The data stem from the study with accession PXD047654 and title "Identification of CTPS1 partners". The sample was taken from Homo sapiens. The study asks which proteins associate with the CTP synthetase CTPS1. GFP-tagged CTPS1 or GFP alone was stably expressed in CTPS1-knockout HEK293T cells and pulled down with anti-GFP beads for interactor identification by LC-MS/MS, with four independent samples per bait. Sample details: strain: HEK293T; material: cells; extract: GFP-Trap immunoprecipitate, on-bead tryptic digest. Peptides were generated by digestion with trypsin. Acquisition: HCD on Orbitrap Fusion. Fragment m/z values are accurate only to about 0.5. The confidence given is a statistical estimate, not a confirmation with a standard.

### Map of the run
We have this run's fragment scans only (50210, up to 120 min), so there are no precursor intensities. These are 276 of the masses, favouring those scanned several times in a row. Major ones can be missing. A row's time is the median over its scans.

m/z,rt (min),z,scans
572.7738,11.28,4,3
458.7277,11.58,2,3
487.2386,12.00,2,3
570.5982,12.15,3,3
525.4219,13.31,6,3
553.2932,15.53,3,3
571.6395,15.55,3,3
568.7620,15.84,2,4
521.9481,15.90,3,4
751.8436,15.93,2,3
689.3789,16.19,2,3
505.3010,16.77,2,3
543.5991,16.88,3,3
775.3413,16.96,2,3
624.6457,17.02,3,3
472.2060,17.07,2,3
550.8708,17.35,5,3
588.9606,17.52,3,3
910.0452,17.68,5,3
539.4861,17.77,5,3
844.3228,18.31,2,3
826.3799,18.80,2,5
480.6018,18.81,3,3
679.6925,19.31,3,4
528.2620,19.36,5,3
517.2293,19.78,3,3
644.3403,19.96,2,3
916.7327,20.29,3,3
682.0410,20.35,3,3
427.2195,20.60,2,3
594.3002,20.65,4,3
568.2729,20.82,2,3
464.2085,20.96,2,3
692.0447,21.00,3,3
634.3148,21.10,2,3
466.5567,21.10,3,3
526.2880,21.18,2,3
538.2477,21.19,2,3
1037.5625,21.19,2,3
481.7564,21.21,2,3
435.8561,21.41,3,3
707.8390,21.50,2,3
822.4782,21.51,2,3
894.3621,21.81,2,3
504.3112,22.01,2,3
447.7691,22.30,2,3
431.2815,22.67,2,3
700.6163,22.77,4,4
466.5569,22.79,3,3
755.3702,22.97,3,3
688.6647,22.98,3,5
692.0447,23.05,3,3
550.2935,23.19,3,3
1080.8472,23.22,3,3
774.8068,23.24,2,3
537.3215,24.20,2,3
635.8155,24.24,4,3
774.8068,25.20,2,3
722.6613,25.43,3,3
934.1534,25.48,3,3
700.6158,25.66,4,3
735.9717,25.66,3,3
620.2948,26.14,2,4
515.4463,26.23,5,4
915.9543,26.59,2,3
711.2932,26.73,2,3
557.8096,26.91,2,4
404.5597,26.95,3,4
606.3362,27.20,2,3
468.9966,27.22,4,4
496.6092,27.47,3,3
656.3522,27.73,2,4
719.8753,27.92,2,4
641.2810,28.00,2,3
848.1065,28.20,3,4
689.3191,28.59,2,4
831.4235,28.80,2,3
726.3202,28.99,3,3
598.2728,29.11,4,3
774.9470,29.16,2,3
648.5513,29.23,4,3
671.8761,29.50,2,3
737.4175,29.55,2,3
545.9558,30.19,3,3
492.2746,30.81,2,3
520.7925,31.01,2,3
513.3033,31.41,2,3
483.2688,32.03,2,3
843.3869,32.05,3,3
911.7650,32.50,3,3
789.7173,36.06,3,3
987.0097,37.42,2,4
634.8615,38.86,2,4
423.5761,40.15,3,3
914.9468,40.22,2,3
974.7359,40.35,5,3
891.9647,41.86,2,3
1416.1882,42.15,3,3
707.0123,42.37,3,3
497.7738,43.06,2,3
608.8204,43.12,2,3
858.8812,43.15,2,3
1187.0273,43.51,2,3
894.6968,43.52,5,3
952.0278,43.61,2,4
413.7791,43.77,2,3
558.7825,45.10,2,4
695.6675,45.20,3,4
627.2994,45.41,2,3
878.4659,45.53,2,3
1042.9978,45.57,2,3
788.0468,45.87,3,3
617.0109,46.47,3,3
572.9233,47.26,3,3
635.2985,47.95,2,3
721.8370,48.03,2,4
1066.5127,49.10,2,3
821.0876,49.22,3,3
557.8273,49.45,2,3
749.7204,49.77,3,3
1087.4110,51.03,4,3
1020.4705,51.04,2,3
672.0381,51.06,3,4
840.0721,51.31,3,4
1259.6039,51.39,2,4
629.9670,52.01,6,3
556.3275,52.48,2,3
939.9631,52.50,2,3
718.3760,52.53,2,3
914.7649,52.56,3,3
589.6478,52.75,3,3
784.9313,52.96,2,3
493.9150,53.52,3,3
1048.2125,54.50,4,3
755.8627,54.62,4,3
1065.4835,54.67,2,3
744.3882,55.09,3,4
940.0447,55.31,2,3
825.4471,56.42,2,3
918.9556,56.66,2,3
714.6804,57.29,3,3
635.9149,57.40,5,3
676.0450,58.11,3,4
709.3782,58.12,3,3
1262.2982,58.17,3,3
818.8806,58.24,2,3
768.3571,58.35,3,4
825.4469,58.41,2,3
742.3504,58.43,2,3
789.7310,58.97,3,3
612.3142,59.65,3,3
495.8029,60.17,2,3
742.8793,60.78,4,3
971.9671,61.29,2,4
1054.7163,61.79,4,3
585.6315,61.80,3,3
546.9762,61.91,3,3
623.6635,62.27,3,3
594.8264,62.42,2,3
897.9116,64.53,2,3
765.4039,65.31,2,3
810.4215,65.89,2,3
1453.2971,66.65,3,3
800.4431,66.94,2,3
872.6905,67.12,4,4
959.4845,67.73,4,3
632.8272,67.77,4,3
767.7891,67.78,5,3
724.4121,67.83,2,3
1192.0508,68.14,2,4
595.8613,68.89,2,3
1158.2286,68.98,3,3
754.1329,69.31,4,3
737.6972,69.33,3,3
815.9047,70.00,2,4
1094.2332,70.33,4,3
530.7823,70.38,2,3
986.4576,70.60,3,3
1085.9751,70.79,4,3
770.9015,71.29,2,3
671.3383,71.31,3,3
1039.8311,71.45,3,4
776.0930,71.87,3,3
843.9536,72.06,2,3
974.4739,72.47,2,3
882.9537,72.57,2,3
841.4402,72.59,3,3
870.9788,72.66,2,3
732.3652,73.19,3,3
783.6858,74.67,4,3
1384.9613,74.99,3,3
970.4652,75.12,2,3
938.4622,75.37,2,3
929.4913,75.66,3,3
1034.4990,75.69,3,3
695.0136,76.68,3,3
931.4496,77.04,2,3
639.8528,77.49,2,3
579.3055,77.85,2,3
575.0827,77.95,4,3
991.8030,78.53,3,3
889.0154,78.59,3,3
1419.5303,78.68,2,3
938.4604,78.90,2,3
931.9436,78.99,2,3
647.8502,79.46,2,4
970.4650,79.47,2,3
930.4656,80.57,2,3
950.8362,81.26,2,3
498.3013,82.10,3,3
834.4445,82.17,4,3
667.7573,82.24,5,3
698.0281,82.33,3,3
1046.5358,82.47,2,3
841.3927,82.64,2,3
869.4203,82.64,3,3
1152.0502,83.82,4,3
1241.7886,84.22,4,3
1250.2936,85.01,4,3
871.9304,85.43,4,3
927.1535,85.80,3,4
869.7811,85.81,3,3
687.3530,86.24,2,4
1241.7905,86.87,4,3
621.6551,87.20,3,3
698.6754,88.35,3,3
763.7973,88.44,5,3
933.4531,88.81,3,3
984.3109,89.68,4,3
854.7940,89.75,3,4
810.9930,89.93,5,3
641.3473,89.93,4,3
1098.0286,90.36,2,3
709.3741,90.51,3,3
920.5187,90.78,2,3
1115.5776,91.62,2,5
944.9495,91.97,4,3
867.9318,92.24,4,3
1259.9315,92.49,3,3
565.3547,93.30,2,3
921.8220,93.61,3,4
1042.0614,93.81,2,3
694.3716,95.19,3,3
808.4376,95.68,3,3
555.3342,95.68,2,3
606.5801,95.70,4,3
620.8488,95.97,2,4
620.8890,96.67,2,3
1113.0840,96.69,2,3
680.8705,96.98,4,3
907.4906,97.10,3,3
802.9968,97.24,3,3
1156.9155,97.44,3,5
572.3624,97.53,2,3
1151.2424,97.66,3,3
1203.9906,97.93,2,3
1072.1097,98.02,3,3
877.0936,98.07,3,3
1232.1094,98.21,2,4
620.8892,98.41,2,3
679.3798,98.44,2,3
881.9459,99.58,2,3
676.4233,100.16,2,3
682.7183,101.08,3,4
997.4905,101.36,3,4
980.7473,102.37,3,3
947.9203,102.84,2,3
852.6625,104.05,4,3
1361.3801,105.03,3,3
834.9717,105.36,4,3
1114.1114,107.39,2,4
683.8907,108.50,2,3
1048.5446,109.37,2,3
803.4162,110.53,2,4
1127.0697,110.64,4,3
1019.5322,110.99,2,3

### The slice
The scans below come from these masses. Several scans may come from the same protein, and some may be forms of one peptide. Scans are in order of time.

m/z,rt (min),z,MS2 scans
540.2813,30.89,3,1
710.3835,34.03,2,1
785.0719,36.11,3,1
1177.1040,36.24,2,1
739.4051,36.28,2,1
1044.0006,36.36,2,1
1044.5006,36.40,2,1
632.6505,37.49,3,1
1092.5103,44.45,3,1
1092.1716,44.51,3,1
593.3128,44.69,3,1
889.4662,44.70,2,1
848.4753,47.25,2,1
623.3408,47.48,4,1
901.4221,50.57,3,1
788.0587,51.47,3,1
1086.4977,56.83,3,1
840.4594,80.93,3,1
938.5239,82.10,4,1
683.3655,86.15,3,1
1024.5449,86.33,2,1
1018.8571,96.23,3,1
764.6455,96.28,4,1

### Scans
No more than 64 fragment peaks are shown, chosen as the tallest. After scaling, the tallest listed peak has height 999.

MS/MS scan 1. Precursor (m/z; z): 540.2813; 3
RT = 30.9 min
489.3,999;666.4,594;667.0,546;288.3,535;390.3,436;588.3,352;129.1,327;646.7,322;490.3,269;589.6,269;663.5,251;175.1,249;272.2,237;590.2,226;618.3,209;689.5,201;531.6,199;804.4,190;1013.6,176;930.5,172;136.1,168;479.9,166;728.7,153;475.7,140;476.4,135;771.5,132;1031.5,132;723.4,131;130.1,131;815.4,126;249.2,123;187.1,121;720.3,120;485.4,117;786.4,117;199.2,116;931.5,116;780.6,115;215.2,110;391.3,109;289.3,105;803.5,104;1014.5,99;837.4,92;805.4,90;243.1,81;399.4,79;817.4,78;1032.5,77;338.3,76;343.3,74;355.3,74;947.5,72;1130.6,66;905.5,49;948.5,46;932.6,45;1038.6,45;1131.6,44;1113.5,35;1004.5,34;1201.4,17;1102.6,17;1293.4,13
Fragment assignments: 175.1 = y1 | 390.3 = y3 | 489.3 = y4 | 588.3 = y5 | 689.5 = y6 | 804.4 = y7 | 355.3 = b3 | 815.4 = b7 | 930.5 = b8 | 1031.5 = b9 | 1130.6 = b10 | 786.4 = y7-H2O | 338.3 = b3-NH3 | 399.4 = b7-H2O++ | 1013.6 = b9-H2O | 1113.5 = b10-NH3 | 391.3 = y3 iso1 | 490.3 = y4 iso1 | 805.4 = y7 iso1 | 931.5 = b8 iso1 | 1014.5 = b9-H2O iso1 | 1032.5 = b9 iso1
Top candidate: KILDDTEDTVVSQR 0.99
Source protein: RNA-binding protein 34 (RBM34, P42696)

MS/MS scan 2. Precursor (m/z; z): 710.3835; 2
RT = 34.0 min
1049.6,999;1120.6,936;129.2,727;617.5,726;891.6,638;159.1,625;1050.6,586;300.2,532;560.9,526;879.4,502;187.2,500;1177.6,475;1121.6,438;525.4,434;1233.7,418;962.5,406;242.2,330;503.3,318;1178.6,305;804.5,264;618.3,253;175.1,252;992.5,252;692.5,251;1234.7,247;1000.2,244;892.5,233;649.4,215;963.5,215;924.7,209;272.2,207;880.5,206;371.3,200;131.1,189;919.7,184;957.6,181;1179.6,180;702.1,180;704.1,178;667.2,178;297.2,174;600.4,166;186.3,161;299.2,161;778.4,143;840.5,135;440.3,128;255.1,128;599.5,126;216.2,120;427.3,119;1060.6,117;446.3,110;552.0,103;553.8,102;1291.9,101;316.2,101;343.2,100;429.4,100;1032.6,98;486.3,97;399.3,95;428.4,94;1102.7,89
Fragment assignments: 175.1 = y1 | 503.3 = y4 | 618.3 = y5 | 804.5 = y6 | 891.6 = y7 | 446.3 = y7++ | 962.5 = y8 | 1049.6 = y9 | 525.4 = y9++ | 1120.6 = y10 | 560.9 = y10++ | 1233.7 = y11 | 617.5 = y11++ | 667.2 = y12++ | 187.2 = b2 | 300.2 = b3 | 371.3 = b4 | 486.3 = y4-NH3 | 600.4 = y5-H2O | 440.3 = b5-H2O | 272.2 = a3 | 343.2 = a4 | 159.1 = immonium W | 892.5 = y7 iso1 | 963.5 = y8 iso1 | 1050.6 = y9 iso1 | 1121.6 = y10 iso1 | 1234.7 = y11 iso1
Top candidate: SVLASASWDKTVR 0.99
Source protein: Periodic tryptophan protein 2 homolog (PWP2, Q15269)

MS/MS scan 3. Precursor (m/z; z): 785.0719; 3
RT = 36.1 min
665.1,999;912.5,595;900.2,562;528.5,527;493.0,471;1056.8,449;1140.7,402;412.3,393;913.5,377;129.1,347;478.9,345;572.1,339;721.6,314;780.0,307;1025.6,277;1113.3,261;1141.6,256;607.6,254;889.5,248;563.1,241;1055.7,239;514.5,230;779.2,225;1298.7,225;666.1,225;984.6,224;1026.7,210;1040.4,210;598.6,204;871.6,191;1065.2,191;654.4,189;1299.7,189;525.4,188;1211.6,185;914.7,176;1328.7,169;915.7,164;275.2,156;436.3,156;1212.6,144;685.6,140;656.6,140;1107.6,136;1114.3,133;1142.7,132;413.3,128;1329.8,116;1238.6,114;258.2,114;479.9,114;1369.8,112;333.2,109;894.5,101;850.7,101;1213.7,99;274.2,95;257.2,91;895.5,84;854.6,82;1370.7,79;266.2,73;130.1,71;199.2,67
Fragment assignments: 275.2 = y2 | 412.3 = y3 | 525.4 = y4 | 654.4 = y5 | 912.5 = y7 | 1025.6 = y8 | 1140.7 = y9 | 1211.6 = y10 | 1298.7 = y11 | 1369.8 = y12 | 685.6 = y12++ | 1056.8 = y19++ | 1113.3 = y20++ | 871.6 = b8 | 436.3 = b8++ | 984.6 = b9 | 493.0 = b9++ | 1055.7 = b10 | 528.5 = b10++ | 572.1 = b11++ | 607.6 = b12++ | 1328.7 = b13 | 665.1 = b13++ | 721.6 = b14++ | 850.7 = b16++ | 1040.4 = b19++ | 129.1 = y1-H2O | 257.2 = y2-H2O | 258.2 = y2-NH3 | 894.5 = y7-H2O | 854.6 = b8-NH3 | 563.1 = b11-H2O++ | 598.6 = b12-H2O++ | 779.2 = parent-H2O+++ | 413.3 = y3 iso1 | 913.5 = y7 iso1 | 1026.7 = y8 iso1 | 1141.6 = y9 iso1 | 1212.6 = y10 iso1 | 1299.7 = y11 iso1 | 1329.8 = b13 iso1 | 1370.7 = y12 iso1
Top candidate: KLADRESALASADLEEEIHQK 0.99
Source protein: RNA-binding protein 34 (RBM34, P42696)

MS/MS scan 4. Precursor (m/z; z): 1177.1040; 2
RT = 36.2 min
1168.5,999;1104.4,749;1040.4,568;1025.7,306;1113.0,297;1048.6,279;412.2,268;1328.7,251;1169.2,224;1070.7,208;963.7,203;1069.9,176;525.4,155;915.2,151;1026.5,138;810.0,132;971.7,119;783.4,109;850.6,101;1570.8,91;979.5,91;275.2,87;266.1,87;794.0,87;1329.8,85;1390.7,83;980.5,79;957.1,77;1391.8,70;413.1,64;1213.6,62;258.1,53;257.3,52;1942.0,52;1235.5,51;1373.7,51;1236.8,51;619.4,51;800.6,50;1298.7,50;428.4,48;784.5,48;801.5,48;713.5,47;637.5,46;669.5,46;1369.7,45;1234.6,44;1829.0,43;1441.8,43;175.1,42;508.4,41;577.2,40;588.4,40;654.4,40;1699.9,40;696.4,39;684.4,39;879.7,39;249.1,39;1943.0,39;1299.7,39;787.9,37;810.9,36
The same neutral mass as scan 3, in a different charge state and at about the same time. Shared peaks include scan 3's y2, y3, y4, y5, y8, y11, y12 and y20++.
Fragment assignments: 275.2 = y2 | 412.2 = y3 | 525.4 = y4 | 654.4 = y5 | 1025.7 = y8 | 1298.7 = y11 | 1369.7 = y12 | 963.7 = y17++ | 1113.0 = y20++ | 428.4 = b4 | 713.5 = b6 | 800.6 = b7 | 1213.6 = b12 | 1328.7 = b13 | 1441.8 = b14 | 1570.8 = b15 | 1699.9 = b16 | 850.6 = b16++ | 1829.0 = b17 | 915.2 = b17++ | 1942.0 = b18 | 971.7 = b18++ | 1040.4 = b19++ | 257.3 = y2-H2O | 258.1 = y2-NH3 | 508.4 = y4-NH3 | 696.4 = b6-NH3 | 783.4 = y6 or b7-NH3 | 1104.4 = b20++ or y20-H2O++ | 1168.5 = parent-H2O++ | 413.1 = y3 iso1 | 1299.7 = y11 iso1 | 1329.8 = b13 iso1 | 1943.0 = b18 iso1
Top candidate: KLADRESALASADLEEEIHQK 0.99
Source protein: RNA-binding protein 34 (RBM34, P42696)

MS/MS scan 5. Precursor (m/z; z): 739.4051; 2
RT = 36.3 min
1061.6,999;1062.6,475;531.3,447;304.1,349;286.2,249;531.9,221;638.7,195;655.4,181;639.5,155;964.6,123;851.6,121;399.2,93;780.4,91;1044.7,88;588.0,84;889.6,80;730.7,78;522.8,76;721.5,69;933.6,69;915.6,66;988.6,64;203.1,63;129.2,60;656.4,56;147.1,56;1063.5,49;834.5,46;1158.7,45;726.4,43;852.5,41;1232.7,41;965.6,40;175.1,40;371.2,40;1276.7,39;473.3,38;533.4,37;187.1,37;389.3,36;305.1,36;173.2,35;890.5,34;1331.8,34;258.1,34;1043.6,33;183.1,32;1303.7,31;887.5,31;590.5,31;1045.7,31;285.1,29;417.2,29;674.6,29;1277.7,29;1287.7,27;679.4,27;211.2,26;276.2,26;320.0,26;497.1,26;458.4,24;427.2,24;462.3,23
Fragment assignments: 147.1 = y1 | 679.4 = y5 | 780.4 = y6 | 851.6 = y7 | 964.6 = y8 | 1061.6 = y9 | 531.3 = y9++ | 588.0 = y10++ | 638.7 = y11++ | 203.1 = b2 | 304.1 = b3 | 417.2 = b4 | 1232.7 = b11 | 1331.8 = b12 | 129.2 = y1-H2O | 834.5 = y7-NH3 | 1043.6 = y9-H2O | 1044.7 = y9-NH3 | 286.2 = b3-H2O | 399.2 = b4-H2O | 175.1 = a2 | 276.2 = a3 | 389.3 = a4 | 1303.7 = a12 | 852.5 = y7 iso1 | 965.6 = y8 iso1 | 1045.7 = y9-NH3 iso1 | 1062.6 = y9 iso1
Top candidate: SDTLPLATRYNVK 0.99
Source protein: Periodic tryptophan protein 2 homolog (PWP2, Q15269)

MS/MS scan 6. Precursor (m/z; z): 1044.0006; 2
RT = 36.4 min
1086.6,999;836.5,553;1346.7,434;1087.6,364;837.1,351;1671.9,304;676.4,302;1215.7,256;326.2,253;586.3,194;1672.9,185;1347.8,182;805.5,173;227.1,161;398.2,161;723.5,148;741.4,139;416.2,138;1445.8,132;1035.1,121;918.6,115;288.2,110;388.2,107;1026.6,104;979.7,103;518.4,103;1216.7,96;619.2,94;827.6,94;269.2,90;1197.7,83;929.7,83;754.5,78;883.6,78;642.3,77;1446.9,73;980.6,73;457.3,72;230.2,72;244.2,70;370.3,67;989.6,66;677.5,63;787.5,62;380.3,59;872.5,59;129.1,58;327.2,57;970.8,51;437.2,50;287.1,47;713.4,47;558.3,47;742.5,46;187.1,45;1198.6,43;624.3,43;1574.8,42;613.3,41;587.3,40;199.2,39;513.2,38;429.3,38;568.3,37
Fragment assignments: 518.4 = y5 | 676.4 = y7 | 805.5 = y8 | 918.6 = y9 | 989.6 = y10 | 1086.6 = y11 | 1215.7 = y12 | 1346.7 = y13 | 1445.8 = y14 | 1574.8 = y15 | 1671.9 = y16 | 836.5 = y16++ | 929.7 = y18++ | 129.1 = b2 | 230.2 = b3 | 287.1 = b4 | 416.2 = b5 | 513.2 = b6 | 642.3 = b7 | 741.4 = b8 | 872.5 = b9 | 187.1 = y2-NH3 | 787.5 = y8-H2O | 1197.7 = y12-H2O | 827.6 = y16-H2O++ | 269.2 = b4-H2O | 398.2 = b5-H2O | 624.3 = b7-H2O | 388.2 = a5 | 713.4 = a8 | 723.5 = y14++ or b8-H2O | 1035.1 = parent-H2O++ | 677.5 = y7 iso1 | 742.5 = b8 iso1 | 1087.6 = y11 iso1 | 1216.7 = y12 iso1 | 1347.8 = y13 iso1 | 1446.9 = y14 iso1 | 1672.9 = y16 iso1
Top candidate: GATGEPEVMEPALEGTGKEGK 0.99
Source protein: Nucleolar protein 6 (NOL6, Q9H6R4)

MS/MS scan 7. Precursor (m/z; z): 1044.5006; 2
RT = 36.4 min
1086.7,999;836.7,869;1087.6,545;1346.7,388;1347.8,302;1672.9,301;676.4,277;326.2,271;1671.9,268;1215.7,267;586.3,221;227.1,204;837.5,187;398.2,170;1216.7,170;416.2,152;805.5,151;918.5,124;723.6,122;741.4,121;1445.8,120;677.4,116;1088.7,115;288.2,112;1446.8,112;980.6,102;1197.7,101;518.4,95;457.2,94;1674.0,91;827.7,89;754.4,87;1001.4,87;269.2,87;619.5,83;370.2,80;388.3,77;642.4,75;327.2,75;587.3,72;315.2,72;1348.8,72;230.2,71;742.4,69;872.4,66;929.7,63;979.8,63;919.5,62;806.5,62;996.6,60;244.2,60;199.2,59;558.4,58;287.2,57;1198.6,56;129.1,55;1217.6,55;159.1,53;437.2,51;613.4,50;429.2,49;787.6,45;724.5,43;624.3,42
Fragment assignments: 518.4 = y5 | 619.5 = y6 | 676.4 = y7 | 805.5 = y8 | 918.5 = y9 | 1086.7 = y11 | 1215.7 = y12 | 1346.7 = y13 | 1445.8 = y14 | 1671.9 = y16 | 836.7 = y16++ | 929.7 = y18++ | 129.1 = b2 | 230.2 = b3 | 287.2 = b4 | 416.2 = b5 | 642.4 = b7 | 741.4 = b8 | 872.4 = b9 | 1001.4 = b10 | 315.2 = y3-H2O | 787.6 = y8-H2O | 1197.7 = y12-H2O | 269.2 = b4-H2O | 398.2 = b5-H2O | 624.3 = b7-H2O | 388.3 = a5 | 723.6 = y14++ or b8-H2O | 677.4 = y7 iso1 | 742.4 = b8 iso1 | 806.5 = y8 iso1 | 919.5 = y9 iso1 | 1087.6 = y11 iso1 | 1216.7 = y12 iso1 | 1347.8 = y13 iso1 | 1446.8 = y14 iso1 | 1672.9 = y16 iso1
Top candidate: GATGEPEVMEPALEGTGKEGK at M+1 0.99
Source protein: Nucleolar protein 6 (NOL6, Q9H6R4)

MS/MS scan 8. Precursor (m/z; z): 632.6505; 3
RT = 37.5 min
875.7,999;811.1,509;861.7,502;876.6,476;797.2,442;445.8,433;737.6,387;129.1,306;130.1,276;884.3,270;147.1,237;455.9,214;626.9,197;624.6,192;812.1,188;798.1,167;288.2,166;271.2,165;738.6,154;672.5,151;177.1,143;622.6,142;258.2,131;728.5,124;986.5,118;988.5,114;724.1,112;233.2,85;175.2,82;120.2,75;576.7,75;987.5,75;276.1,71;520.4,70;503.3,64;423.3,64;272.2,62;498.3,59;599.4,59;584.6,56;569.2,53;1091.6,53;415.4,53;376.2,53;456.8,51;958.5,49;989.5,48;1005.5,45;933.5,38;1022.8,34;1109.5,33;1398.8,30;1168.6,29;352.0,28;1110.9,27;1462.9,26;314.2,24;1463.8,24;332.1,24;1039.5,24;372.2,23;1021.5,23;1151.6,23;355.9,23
Fragment assignments: 147.1 = y1 | 276.1 = y2 | 423.3 = y3 | 455.9 = y7++ | 1039.5 = y8 | 520.4 = y8++ | 1168.6 = y9 | 1398.8 = y11 | 288.2 = b2 | 498.3 = b4 | 599.4 = b5 | 728.5 = b6 | 986.5 = b8 | 622.6 = b10++ | 737.6 = b12++ | 811.1 = b13++ | 875.7 = b14++ | 129.1 = y1-H2O | 258.2 = y2-H2O | 1021.5 = y8-H2O | 1151.6 = y9-NH3 | 271.2 = b2-NH3 | 626.9 = parent-H2O+++ | 120.2 = immonium F | 987.5 = b8 iso1
Top candidate: MRPLTEEETRVMFEK 0.99
Source protein: 60S ribosome subunit biogenesis protein NIP7 homolog (NIP7, Q9Y221)

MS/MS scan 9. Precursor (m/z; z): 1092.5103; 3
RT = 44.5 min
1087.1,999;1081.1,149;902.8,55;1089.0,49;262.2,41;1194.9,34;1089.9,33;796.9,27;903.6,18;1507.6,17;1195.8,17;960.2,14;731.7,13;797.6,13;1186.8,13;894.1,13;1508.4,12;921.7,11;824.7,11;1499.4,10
Fragment assignments: 262.2 = y2 | 902.8 = y17++ | 1081.1 = y20++ | 1194.9 = y22++ | 796.9 = y22+++
Top candidate: QQQEEEDLNLEDRGEETVLGGGTREAESR at M+1 0.85
Source protein: G patch domain-containing protein 4 (GPATCH4, Q5T3I0)

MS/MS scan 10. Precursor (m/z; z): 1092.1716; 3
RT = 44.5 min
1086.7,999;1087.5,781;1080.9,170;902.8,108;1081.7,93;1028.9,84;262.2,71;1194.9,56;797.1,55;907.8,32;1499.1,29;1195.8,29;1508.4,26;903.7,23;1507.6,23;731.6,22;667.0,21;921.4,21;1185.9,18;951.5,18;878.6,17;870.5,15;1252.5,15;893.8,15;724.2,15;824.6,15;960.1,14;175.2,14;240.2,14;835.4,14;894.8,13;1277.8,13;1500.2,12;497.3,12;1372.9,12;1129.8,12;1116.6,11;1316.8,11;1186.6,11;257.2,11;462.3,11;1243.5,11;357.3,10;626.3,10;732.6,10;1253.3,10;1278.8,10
Fragment assignments: 262.2 = y2 | 667.0 = y13++ | 731.6 = y14++ | 902.8 = y17++ | 1080.9 = y20++ | 1194.9 = y22++ | 797.1 = y22+++ | 921.4 = y25+++ | 907.8 = b15++ | 1507.6 = b27++
Top candidate: QQQEEEDLNLEDRGEETVLGGGTREAESR 0.99
Source protein: G patch domain-containing protein 4 (GPATCH4, Q5T3I0)

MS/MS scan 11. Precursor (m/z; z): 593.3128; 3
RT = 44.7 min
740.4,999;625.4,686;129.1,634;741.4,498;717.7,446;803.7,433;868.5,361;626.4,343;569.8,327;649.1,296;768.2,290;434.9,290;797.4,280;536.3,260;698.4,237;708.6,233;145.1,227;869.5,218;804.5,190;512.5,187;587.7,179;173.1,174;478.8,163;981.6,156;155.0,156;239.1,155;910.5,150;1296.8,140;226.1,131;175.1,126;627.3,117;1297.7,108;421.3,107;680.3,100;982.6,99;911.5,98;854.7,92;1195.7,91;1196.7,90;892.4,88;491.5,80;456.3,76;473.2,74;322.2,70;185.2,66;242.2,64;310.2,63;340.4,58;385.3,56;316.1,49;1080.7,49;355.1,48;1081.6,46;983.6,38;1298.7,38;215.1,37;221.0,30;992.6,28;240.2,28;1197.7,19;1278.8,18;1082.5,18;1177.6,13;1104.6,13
Fragment assignments: 175.1 = y1 | 322.2 = y2 | 421.3 = y3 | 625.4 = y5 | 740.4 = y6 | 868.5 = y7 | 434.9 = y7++ | 981.6 = y8 | 491.5 = y8++ | 1080.7 = y9 | 1195.7 = y10 | 1296.8 = y11 | 649.1 = y11++ | 717.7 = y12++ | 478.8 = y12+++ | 768.2 = y13++ | 512.5 = y13+++ | 803.7 = y14++ | 536.3 = y14+++ | 569.8 = y15+++ | 173.1 = b2 | 698.4 = b7 | 797.4 = b8 | 910.5 = b9 | 385.3 = b11+++ | 708.6 = y12-H2O++ | 155.0 = b2-H2O | 226.1 = b3-H2O | 680.3 = b7-H2O | 145.1 = a2 | 587.7 = parent-H2O+++ | 626.4 = y5 iso1 | 741.4 = y6 iso1 | 869.5 = y7 iso1 | 911.5 = b9 iso1 | 982.6 = y8 iso1 | 1297.7 = y11 iso1
Top candidate: ATATHTDVLKDGFVFR 0.99
Source protein: Nucleolar protein 6 (NOL6, Q9H6R4)

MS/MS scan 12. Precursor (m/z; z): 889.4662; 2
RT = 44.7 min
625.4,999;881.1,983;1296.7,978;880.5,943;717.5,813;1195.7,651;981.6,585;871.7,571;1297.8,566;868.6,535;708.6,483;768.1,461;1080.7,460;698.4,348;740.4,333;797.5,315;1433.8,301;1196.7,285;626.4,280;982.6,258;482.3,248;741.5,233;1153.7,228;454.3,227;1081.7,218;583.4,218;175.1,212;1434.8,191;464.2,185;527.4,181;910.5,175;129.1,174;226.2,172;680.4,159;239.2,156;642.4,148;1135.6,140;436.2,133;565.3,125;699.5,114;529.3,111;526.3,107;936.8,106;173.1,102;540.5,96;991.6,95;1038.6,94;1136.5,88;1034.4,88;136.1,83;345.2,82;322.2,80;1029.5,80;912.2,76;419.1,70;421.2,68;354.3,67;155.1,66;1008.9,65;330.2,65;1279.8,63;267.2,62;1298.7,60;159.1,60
Same neutral mass as scan 11, in a different charge state and at about the same time. Shared peaks include scan 11's y6, y7, y8, y9, y10, y11, y12++ and y13++.
Fragment assignments: 175.1 = y1 | 322.2 = y2 | 421.2 = y3 | 625.4 = y5 | 740.4 = y6 | 868.6 = y7 | 981.6 = y8 | 1080.7 = y9 | 1195.7 = y10 | 1296.7 = y11 | 1433.8 = y12 | 717.5 = y12++ | 768.1 = y13++ | 173.1 = b2 | 345.2 = b4 | 482.3 = b5 | 583.4 = b6 | 698.4 = b7 | 797.5 = b8 | 910.5 = b9 | 1038.6 = b10 | 1153.7 = b11 | 1279.8 = y11-NH3 | 708.6 = y12-H2O++ | 155.1 = b2-H2O | 226.2 = b3-H2O | 464.2 = b5-H2O | 565.3 = b6-H2O | 680.4 = b7-H2O | 1135.6 = b11-H2O | 454.3 = a5 | 880.5 = parent-H2O++ | 626.4 = y5 iso1 | 699.5 = b7 iso1 | 982.6 = y8 iso1 | 1081.7 = y9 iso1 | 1136.5 = b11-H2O iso1 | 1196.7 = y10 iso1 | 1297.8 = y11 iso1 | 1434.8 = y12 iso1
Top candidate: ATATHTDVLKDGFVFR 0.99
Source protein: Nucleolar protein 6 (NOL6, Q9H6R4)

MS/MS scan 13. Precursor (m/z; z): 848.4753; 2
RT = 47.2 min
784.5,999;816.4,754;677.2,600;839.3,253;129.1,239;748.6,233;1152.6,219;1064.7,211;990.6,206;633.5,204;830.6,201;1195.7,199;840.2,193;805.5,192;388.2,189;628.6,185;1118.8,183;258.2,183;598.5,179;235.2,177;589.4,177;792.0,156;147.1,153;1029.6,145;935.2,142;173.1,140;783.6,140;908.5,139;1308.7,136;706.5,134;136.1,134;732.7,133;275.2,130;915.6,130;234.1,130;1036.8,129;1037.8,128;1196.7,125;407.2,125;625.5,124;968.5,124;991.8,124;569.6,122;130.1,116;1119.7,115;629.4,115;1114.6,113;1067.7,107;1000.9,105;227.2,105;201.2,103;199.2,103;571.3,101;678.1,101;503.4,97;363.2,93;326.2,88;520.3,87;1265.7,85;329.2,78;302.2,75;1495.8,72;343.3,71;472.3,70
Fragment assignments: 147.1 = y1 | 275.2 = y2 | 388.2 = y3 | 629.4 = y5 | 990.6 = y8 | 1118.8 = y9 | 628.6 = y10++ | 677.2 = y11++ | 792.0 = y13++ | 706.5 = b6 | 805.5 = b7 | 968.5 = b8 | 1067.7 = b9 | 1195.7 = b10 | 598.5 = b10++ | 1308.7 = b11 | 129.1 = y1-H2O | 258.2 = y2-NH3 | 326.2 = b3-H2O | 136.1 = immonium Y | 991.8 = y8 iso1 | 1119.7 = y9 iso1 | 1196.7 = b10 iso1
Top candidate: LTEPHQVYVQILQK 0.99
Source protein: Origin recognition complex subunit 1 (ORC1, Q13415)

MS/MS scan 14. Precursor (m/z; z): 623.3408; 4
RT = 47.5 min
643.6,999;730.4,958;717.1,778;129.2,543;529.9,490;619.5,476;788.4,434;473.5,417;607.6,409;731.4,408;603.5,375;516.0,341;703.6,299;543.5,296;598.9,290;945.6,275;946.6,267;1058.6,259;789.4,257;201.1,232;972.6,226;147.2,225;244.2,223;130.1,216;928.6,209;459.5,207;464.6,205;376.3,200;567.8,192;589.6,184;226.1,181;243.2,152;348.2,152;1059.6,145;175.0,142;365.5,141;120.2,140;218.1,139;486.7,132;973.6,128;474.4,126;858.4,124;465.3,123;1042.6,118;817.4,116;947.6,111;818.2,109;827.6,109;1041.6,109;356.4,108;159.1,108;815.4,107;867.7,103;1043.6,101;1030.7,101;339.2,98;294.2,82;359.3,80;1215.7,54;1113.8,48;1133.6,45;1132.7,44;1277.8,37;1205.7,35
Fragment assignments: 147.2 = y1 | 218.1 = y2 | 376.3 = y4 | 730.4 = y7 | 858.4 = y8 | 972.6 = y9 | 543.5 = y10++ | 607.6 = y11++ | 643.6 = y12++ | 717.1 = y13++ | 516.0 = y14+++ | 788.4 = y21+++ | 365.5 = b6++ | 945.6 = b8 | 473.5 = b8++ | 1058.6 = b9 | 529.9 = b9++ | 1205.7 = b10 | 603.5 = b10++ | 703.6 = b12++ | 129.2 = y1-H2O | 598.9 = y11-H2O++ | 928.6 = b8-NH3 | 1041.6 = b9-NH3 | 120.2 = immonium F | 731.4 = y7 iso1 | 973.6 = y9 iso1 | 1059.6 = b9 iso1
Top candidate: KFRPLSSELFAELNKPQESAAK 0.99
Source protein: Origin recognition complex subunit 1 (ORC1, Q13415)

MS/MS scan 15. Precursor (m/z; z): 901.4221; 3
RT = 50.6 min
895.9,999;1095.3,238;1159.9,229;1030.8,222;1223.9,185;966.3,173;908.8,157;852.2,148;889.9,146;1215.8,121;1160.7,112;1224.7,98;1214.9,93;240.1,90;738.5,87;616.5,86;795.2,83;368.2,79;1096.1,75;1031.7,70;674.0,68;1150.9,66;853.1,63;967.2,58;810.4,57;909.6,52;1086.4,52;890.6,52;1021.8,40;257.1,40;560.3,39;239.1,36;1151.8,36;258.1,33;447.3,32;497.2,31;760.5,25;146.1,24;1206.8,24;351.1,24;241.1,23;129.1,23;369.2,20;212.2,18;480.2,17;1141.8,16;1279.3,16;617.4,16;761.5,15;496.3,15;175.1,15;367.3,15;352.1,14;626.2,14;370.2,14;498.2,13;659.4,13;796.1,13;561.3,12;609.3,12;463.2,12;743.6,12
Compared with scan 10, this peptide measures about 572.25 Da lighter. Shifted by that mass, divided by the ion's charge: that scan's y17++ to 616.5 (y12++ here), y20++ to 795.2 (y15++ here), y22++ to 908.8 (y17++ here).
Fragment assignments: 447.3 = y5 | 560.3 = y6 | 760.5 = y8 | 616.5 = y12++ | 674.0 = y13++ | 738.5 = y14++ | 795.2 = y15++ | 852.2 = y16++ | 908.8 = y17++ | 966.3 = y18++ | 1030.8 = y19++ | 1095.3 = y20++ | 1159.9 = y21++ | 1223.9 = y22++ | 257.1 = b2 | 239.1 = b2-H2O | 240.1 = b2-NH3 | 368.2 = b3-NH3 | 497.2 = b4-NH3 | 1214.9 = y22-H2O++ or y22-NH3++ | 369.2 = b3-NH3 iso1 | 498.2 = b4-NH3 iso1 | 561.3 = y6 iso1 | 761.5 = y8 iso1
Top candidate: QQQEEEDLNLEDRGEETVLGGGTR 0.99
Source protein: G patch domain-containing protein 4 (GPATCH4, Q5T3I0)

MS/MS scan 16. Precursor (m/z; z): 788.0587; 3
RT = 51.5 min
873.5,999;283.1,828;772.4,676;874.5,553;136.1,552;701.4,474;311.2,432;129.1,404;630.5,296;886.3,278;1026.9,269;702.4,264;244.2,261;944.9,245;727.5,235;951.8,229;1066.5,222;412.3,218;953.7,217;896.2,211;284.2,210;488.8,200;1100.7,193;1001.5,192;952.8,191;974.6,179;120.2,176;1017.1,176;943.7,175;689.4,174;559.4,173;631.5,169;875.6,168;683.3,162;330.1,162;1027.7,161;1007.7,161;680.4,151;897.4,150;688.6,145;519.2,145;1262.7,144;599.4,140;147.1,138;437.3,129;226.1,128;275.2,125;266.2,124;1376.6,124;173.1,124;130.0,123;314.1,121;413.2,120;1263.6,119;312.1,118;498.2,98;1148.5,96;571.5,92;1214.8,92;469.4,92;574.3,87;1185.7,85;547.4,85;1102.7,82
Fragment assignments: 147.1 = y1 | 275.2 = y2 | 412.3 = y3 | 559.4 = y4 | 630.5 = y5 | 701.4 = y6 | 772.4 = y7 | 873.5 = y8 | 437.3 = y8++ | 1100.7 = y10 | 1214.8 = y11 | 896.2 = y16++ | 311.2 = b2 | 1001.5 = b8 | 1148.5 = b9 | 1262.7 = b10 | 1376.6 = b11 | 129.1 = y1-H2O | 283.1 = a2 | 683.3 = b5-NH3 or y6-H2O | 120.2 = immonium F | 136.1 = immonium Y | 702.4 = y6 iso1 | 874.5 = y8 iso1 | 1263.6 = b10 iso1
Top candidate: YFFNKEGDFNNLTAAAFHKK 0.99
Source protein: Periodic tryptophan protein 2 homolog (PWP2, Q15269)

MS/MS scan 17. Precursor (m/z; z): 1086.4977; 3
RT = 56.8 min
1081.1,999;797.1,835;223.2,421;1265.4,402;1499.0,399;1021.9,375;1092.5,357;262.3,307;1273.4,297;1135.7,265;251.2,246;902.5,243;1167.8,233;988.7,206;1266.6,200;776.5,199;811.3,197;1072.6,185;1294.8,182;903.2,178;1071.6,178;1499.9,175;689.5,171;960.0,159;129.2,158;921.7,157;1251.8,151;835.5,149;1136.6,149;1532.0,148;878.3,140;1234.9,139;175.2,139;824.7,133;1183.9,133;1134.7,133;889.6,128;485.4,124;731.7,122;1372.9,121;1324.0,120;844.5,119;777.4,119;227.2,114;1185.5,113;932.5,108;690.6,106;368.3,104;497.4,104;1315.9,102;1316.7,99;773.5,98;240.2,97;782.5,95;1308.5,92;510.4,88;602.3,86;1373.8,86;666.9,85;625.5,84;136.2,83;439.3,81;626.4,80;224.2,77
Compared with scan 10, the neutral mass is about 17.02 Da lighter. Recurring here: that scan's y2, y13++, y14++, y17++, y20++ and y22+++. Moved by the same mass, divided by the ion's charge: scan 10's b27++ to 1499.0.
Fragment assignments: 175.2 = y1 | 262.3 = y2 | 510.4 = y10++ | 666.9 = y13++ | 731.7 = y14++ | 824.7 = y16++ | 902.5 = y17++ | 602.3 = y17+++ | 960.0 = y18++ | 1081.1 = y20++ | 797.1 = y22+++ | 835.5 = y23+++ | 878.3 = y24+++ | 240.2 = b2 | 368.3 = b3 | 497.4 = b4 | 1499.0 = b27++ | 223.2 = b2-NH3
Top candidate: [Gln->pyro-Glu]-QQQEEEDLNLEDRGEETVLGGGTREAESR 0.99
Source protein: G patch domain-containing protein 4 (GPATCH4, Q5T3I0)

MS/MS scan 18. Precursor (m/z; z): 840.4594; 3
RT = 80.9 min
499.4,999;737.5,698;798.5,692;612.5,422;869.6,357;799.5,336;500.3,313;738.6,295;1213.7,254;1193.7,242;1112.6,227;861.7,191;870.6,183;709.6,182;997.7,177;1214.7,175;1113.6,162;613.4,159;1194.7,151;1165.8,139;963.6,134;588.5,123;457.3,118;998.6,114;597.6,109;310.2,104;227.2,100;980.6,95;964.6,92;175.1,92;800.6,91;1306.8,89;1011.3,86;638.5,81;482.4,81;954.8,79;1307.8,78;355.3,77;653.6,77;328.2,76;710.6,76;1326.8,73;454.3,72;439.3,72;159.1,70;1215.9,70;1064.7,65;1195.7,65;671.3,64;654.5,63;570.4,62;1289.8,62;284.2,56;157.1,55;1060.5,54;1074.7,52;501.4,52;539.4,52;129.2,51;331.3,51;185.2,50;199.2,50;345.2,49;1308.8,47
Fragment assignments: 175.1 = y1 | 331.3 = y3 | 499.4 = y5 | 612.5 = y6 | 798.5 = y7 | 869.6 = y8 | 997.7 = y9 | 1112.6 = y10 | 1213.7 = y11 | 1326.8 = y12 | 199.2 = b2 | 355.3 = b3 | 454.3 = b4 | 638.5 = b6 | 737.5 = b7 | 963.6 = b9 | 1064.7 = b10 | 1193.7 = b11 | 597.6 = b11++ | 1306.8 = b12 | 861.7 = b16++ | 954.8 = b17++ | 1011.3 = b18++ | 980.6 = y9-NH3 | 588.5 = b11-H2O++ | 1289.8 = b12-NH3 | 709.6 = a7 | 482.4 = b9++ or y5-NH3 | 159.1 = immonium W | 500.3 = y5 iso1 | 613.4 = y6 iso1 | 738.6 = b7 iso1 | 799.5 = y7 iso1 | 870.6 = y8 iso1 | 964.6 = b9 iso1 | 998.6 = y9 iso1 | 1113.6 = y10 iso1 | 1194.7 = b11 iso1 | 1214.7 = y11 iso1 | 1307.8 = b12 iso1
Top candidate: VVRVPSVPETELTDQAWLPAGVR 0.99
Source protein: Nucleolar protein 6 (NOL6, Q9H6R4)

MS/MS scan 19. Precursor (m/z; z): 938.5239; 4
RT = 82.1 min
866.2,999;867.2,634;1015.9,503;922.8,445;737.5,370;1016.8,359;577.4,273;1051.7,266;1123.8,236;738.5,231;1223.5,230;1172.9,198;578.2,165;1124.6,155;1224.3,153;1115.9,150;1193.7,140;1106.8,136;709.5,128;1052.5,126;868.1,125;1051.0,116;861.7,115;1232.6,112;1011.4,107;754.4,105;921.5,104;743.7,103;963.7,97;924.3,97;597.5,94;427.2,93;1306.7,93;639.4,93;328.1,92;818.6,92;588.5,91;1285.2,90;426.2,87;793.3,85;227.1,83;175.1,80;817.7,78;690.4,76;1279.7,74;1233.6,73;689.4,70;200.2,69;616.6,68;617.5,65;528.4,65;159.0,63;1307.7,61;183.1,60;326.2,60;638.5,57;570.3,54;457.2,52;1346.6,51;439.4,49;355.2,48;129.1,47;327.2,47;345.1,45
Against scan 18, the neutral mass is about 1231.71 Da heavier. Shared peaks include that scan's b6, b7, b9, b11, b11++, b12, b16++ and b18++.
Fragment assignments: 577.4 = y5 | 866.2 = y16++ | 922.8 = y17++ | 1015.9 = y18++ | 1172.9 = y21++ | 1223.5 = y22++ | 1279.7 = y23++ | 355.2 = b3 | 638.5 = b6 | 737.5 = b7 | 963.7 = b9 | 1193.7 = b11 | 597.5 = b11++ | 1306.7 = b12 | 861.7 = b16++ | 1011.4 = b18++ | 1123.8 = b21++ | 129.1 = y1-H2O | 709.5 = a7 | 738.5 = b7 iso1 | 1307.7 = b12 iso1
Top candidate: VVRVPSVPETELTDQAWLPAGVRVPLHQVPYAVK 0.99
Source protein: Nucleolar protein 6 (NOL6, Q9H6R4)

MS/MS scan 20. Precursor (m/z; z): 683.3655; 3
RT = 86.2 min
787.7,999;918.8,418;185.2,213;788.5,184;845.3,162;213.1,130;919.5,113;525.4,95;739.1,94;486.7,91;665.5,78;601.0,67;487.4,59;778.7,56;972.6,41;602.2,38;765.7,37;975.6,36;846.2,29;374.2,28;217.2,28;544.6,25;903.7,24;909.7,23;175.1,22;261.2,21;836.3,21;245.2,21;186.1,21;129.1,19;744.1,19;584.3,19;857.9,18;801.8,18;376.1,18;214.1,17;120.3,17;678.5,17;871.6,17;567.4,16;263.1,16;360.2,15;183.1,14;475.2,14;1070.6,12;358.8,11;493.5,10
Fragment assignments: 175.1 = y1 | 487.4 = y4 | 972.6 = y9 | 486.7 = y9++ | 544.6 = y10++ | 601.0 = y11++ | 665.5 = y12++ | 739.1 = y13++ | 787.7 = y14++ | 525.4 = y14+++ | 845.3 = y15++ | 918.8 = y16++ | 213.1 = b2 | 909.7 = y16-H2O++ | 185.2 = a2
Top candidate: VLFDPFELDTSVTPGRVR 0.99
Source protein: Periodic tryptophan protein 2 homolog (PWP2, Q15269)

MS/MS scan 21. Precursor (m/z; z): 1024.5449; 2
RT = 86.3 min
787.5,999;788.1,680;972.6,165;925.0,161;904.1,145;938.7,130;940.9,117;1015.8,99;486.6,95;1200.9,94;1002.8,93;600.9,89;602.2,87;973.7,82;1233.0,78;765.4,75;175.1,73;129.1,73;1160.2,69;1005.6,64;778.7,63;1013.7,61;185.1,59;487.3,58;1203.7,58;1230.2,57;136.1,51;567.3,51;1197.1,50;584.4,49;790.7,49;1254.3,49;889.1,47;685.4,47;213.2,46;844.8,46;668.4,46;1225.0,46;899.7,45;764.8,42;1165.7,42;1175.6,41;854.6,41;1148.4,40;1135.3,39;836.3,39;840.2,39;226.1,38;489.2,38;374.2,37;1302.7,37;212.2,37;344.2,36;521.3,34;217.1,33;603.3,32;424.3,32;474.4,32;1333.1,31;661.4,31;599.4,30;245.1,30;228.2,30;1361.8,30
Same neutral mass as scan 20, at another charge and at about the same time. The peaks in common include that scan's b2, y1, y4, y9, y9++, y11++ and y14++.
Fragment assignments: 175.1 = y1 | 487.3 = y4 | 584.4 = y5 | 685.4 = y6 | 972.6 = y9 | 486.6 = y9++ | 1200.9 = y11 | 600.9 = y11++ | 787.5 = y14++ | 213.2 = b2 | 567.3 = y5-NH3 | 668.4 = y6-NH3 | 854.6 = y8-NH3 | 185.1 = a2 | 1015.8 = parent-H2O++ | 973.7 = y9 iso1
Top candidate: VLFDPFELDTSVTPGRVR 0.99
Source protein: Periodic tryptophan protein 2 homolog (PWP2, Q15269)

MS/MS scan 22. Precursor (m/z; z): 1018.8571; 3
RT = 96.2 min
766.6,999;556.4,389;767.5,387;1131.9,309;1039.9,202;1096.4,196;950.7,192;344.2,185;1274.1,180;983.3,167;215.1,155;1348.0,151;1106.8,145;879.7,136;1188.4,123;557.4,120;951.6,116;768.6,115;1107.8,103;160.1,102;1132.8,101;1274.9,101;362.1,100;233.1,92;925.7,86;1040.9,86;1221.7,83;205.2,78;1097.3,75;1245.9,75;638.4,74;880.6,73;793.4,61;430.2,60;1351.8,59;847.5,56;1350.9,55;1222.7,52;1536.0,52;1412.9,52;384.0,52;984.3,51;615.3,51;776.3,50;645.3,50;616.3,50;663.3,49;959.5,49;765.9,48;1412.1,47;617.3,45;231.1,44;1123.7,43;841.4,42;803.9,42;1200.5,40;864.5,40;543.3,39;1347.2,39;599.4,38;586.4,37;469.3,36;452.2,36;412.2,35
Fragment assignments: 556.4 = y5 | 766.6 = y7 | 384.0 = y7++ | 879.7 = y8 | 950.7 = y9 | 1106.8 = y11 | 1221.7 = y12 | 1350.9 = y13 | 1536.0 = y15 | 803.9 = y16++ | 925.7 = y18++ | 983.3 = y19++ | 1039.9 = y20++ | 1096.4 = y21++ | 1131.9 = y22++ | 1188.4 = y23++ | 1274.1 = y25++ | 1347.2 = y26++ | 233.1 = b2 | 362.1 = b3 | 793.4 = b7 | 864.5 = b8 | 215.1 = b2-H2O | 344.2 = b3-H2O | 663.3 = b6-NH3 | 776.3 = b7-NH3 | 847.5 = b8-NH3 | 959.5 = b9-H2O | 205.2 = a2 | 557.4 = y5 iso1 | 767.5 = y7 iso1 | 880.6 = y8 iso1 | 951.6 = y9 iso1 | 1107.8 = y11 iso1 | 1222.7 = y12 iso1
Top candidate: MTEFGNLALIDQDAGQEDGVAIPLPGVRK 0.99
Source protein: Periodic tryptophan protein 2 homolog (PWP2, Q15269)

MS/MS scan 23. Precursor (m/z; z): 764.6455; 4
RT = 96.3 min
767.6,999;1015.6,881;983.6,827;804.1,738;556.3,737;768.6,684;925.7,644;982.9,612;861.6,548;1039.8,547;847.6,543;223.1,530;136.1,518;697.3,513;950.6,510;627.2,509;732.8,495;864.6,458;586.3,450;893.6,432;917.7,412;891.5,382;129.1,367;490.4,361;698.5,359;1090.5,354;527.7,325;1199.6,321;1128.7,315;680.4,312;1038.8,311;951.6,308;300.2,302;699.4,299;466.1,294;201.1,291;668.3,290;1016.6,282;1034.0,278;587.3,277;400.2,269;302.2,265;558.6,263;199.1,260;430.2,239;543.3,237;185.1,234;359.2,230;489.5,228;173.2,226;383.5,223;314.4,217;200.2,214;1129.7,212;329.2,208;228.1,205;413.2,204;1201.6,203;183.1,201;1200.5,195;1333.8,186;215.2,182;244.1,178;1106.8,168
Fragment assignments: 556.3 = y5 | 950.6 = y9 | 1106.8 = y11 | 804.1 = y16++ | 925.7 = y18++ | 982.9 = y19++ | 1039.8 = y20++ | 680.4 = b6 | 864.6 = b8 | 489.5 = b9++ | 1090.5 = b10 | 917.7 = b17++ | 129.1 = y1-H2O | 215.2 = b2-H2O | 861.6 = y17++ or y8-H2O | 1333.8 = b12 or y13-NH3 | 951.6 = y9 iso1
Top candidate: MTEFGNLALIDQDAGQEDGVAIPLPGVRK at M+1 0.90
Source protein: Periodic tryptophan protein 2 homolog (PWP2, Q15269)

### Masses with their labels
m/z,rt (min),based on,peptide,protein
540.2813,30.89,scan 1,KILDDTEDTVVSQR,RBM34
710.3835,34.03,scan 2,SVLASASWDKTVR,PWP2
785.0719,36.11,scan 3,KLADRESALASADLEEEIHQK,RBM34
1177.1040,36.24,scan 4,KLADRESALASADLEEEIHQK,RBM34
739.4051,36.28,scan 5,SDTLPLATRYNVK,PWP2
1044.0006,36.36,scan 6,GATGEPEVMEPALEGTGKEGK,NOL6
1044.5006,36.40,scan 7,GATGEPEVMEPALEGTGKEGK at M+1,NOL6
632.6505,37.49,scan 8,MRPLTEEETRVMFEK,NIP7
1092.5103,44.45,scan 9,QQQEEEDLNLEDRGEETVLGGGTREAESR at M+1,GPATCH4
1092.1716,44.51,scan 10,QQQEEEDLNLEDRGEETVLGGGTREAESR,GPATCH4
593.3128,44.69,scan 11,ATATHTDVLKDGFVFR,NOL6
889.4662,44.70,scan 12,ATATHTDVLKDGFVFR,NOL6
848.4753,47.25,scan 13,LTEPHQVYVQILQK,ORC1
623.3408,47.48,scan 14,KFRPLSSELFAELNKPQESAAK,ORC1
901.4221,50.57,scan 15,QQQEEEDLNLEDRGEETVLGGGTR,GPATCH4
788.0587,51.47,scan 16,YFFNKEGDFNNLTAAAFHKK,PWP2
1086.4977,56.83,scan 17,[Gln->pyro-Glu]-QQQEEEDLNLEDRGEETVLGGGTREAESR,GPATCH4
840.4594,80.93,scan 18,VVRVPSVPETELTDQAWLPAGVR,NOL6
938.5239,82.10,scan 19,VVRVPSVPETELTDQAWLPAGVRVPLHQVPYAVK,NOL6
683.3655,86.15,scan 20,VLFDPFELDTSVTPGRVR,PWP2
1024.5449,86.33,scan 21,VLFDPFELDTSVTPGRVR,PWP2
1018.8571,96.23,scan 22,MTEFGNLALIDQDAGQEDGVAIPLPGVRK,PWP2
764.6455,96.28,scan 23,MTEFGNLALIDQDAGQEDGVAIPLPGVRK at M+1,PWP2

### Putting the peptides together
- Scans 1, 3 and 4: 2 peptides of RNA-binding protein 34 (RBM34, P42696). These scans cover residues 118-138 and 156-169 of its 430 residues.
- Scans 2, 5, 16, 20, 21, 22 and 23: 5 peptides of Periodic tryptophan protein 2 homolog (PWP2, Q15269). These scans cover residues 47-59, 280-299, 514-526, 663-691 and 734-751 of its 919 residues.
- Scans 6, 7, 11, 12, 18 and 19: 4 peptides of Nucleolar protein 6 (NOL6, Q9H6R4). These scans cover residues 12-32, 116-149 and 779-794 of its 1146 residues.
- Scans 9, 10, 15 and 17: 2 peptides of G patch domain-containing protein 4 (GPATCH4, Q5T3I0). These scans cover residues 340-368 of its 446 residues.
- Scans 13 and 14: 2 peptides of Origin recognition complex subunit 1 (ORC1, Q13415). These scans cover residues 164-185 and 573-586 of its 861 residues.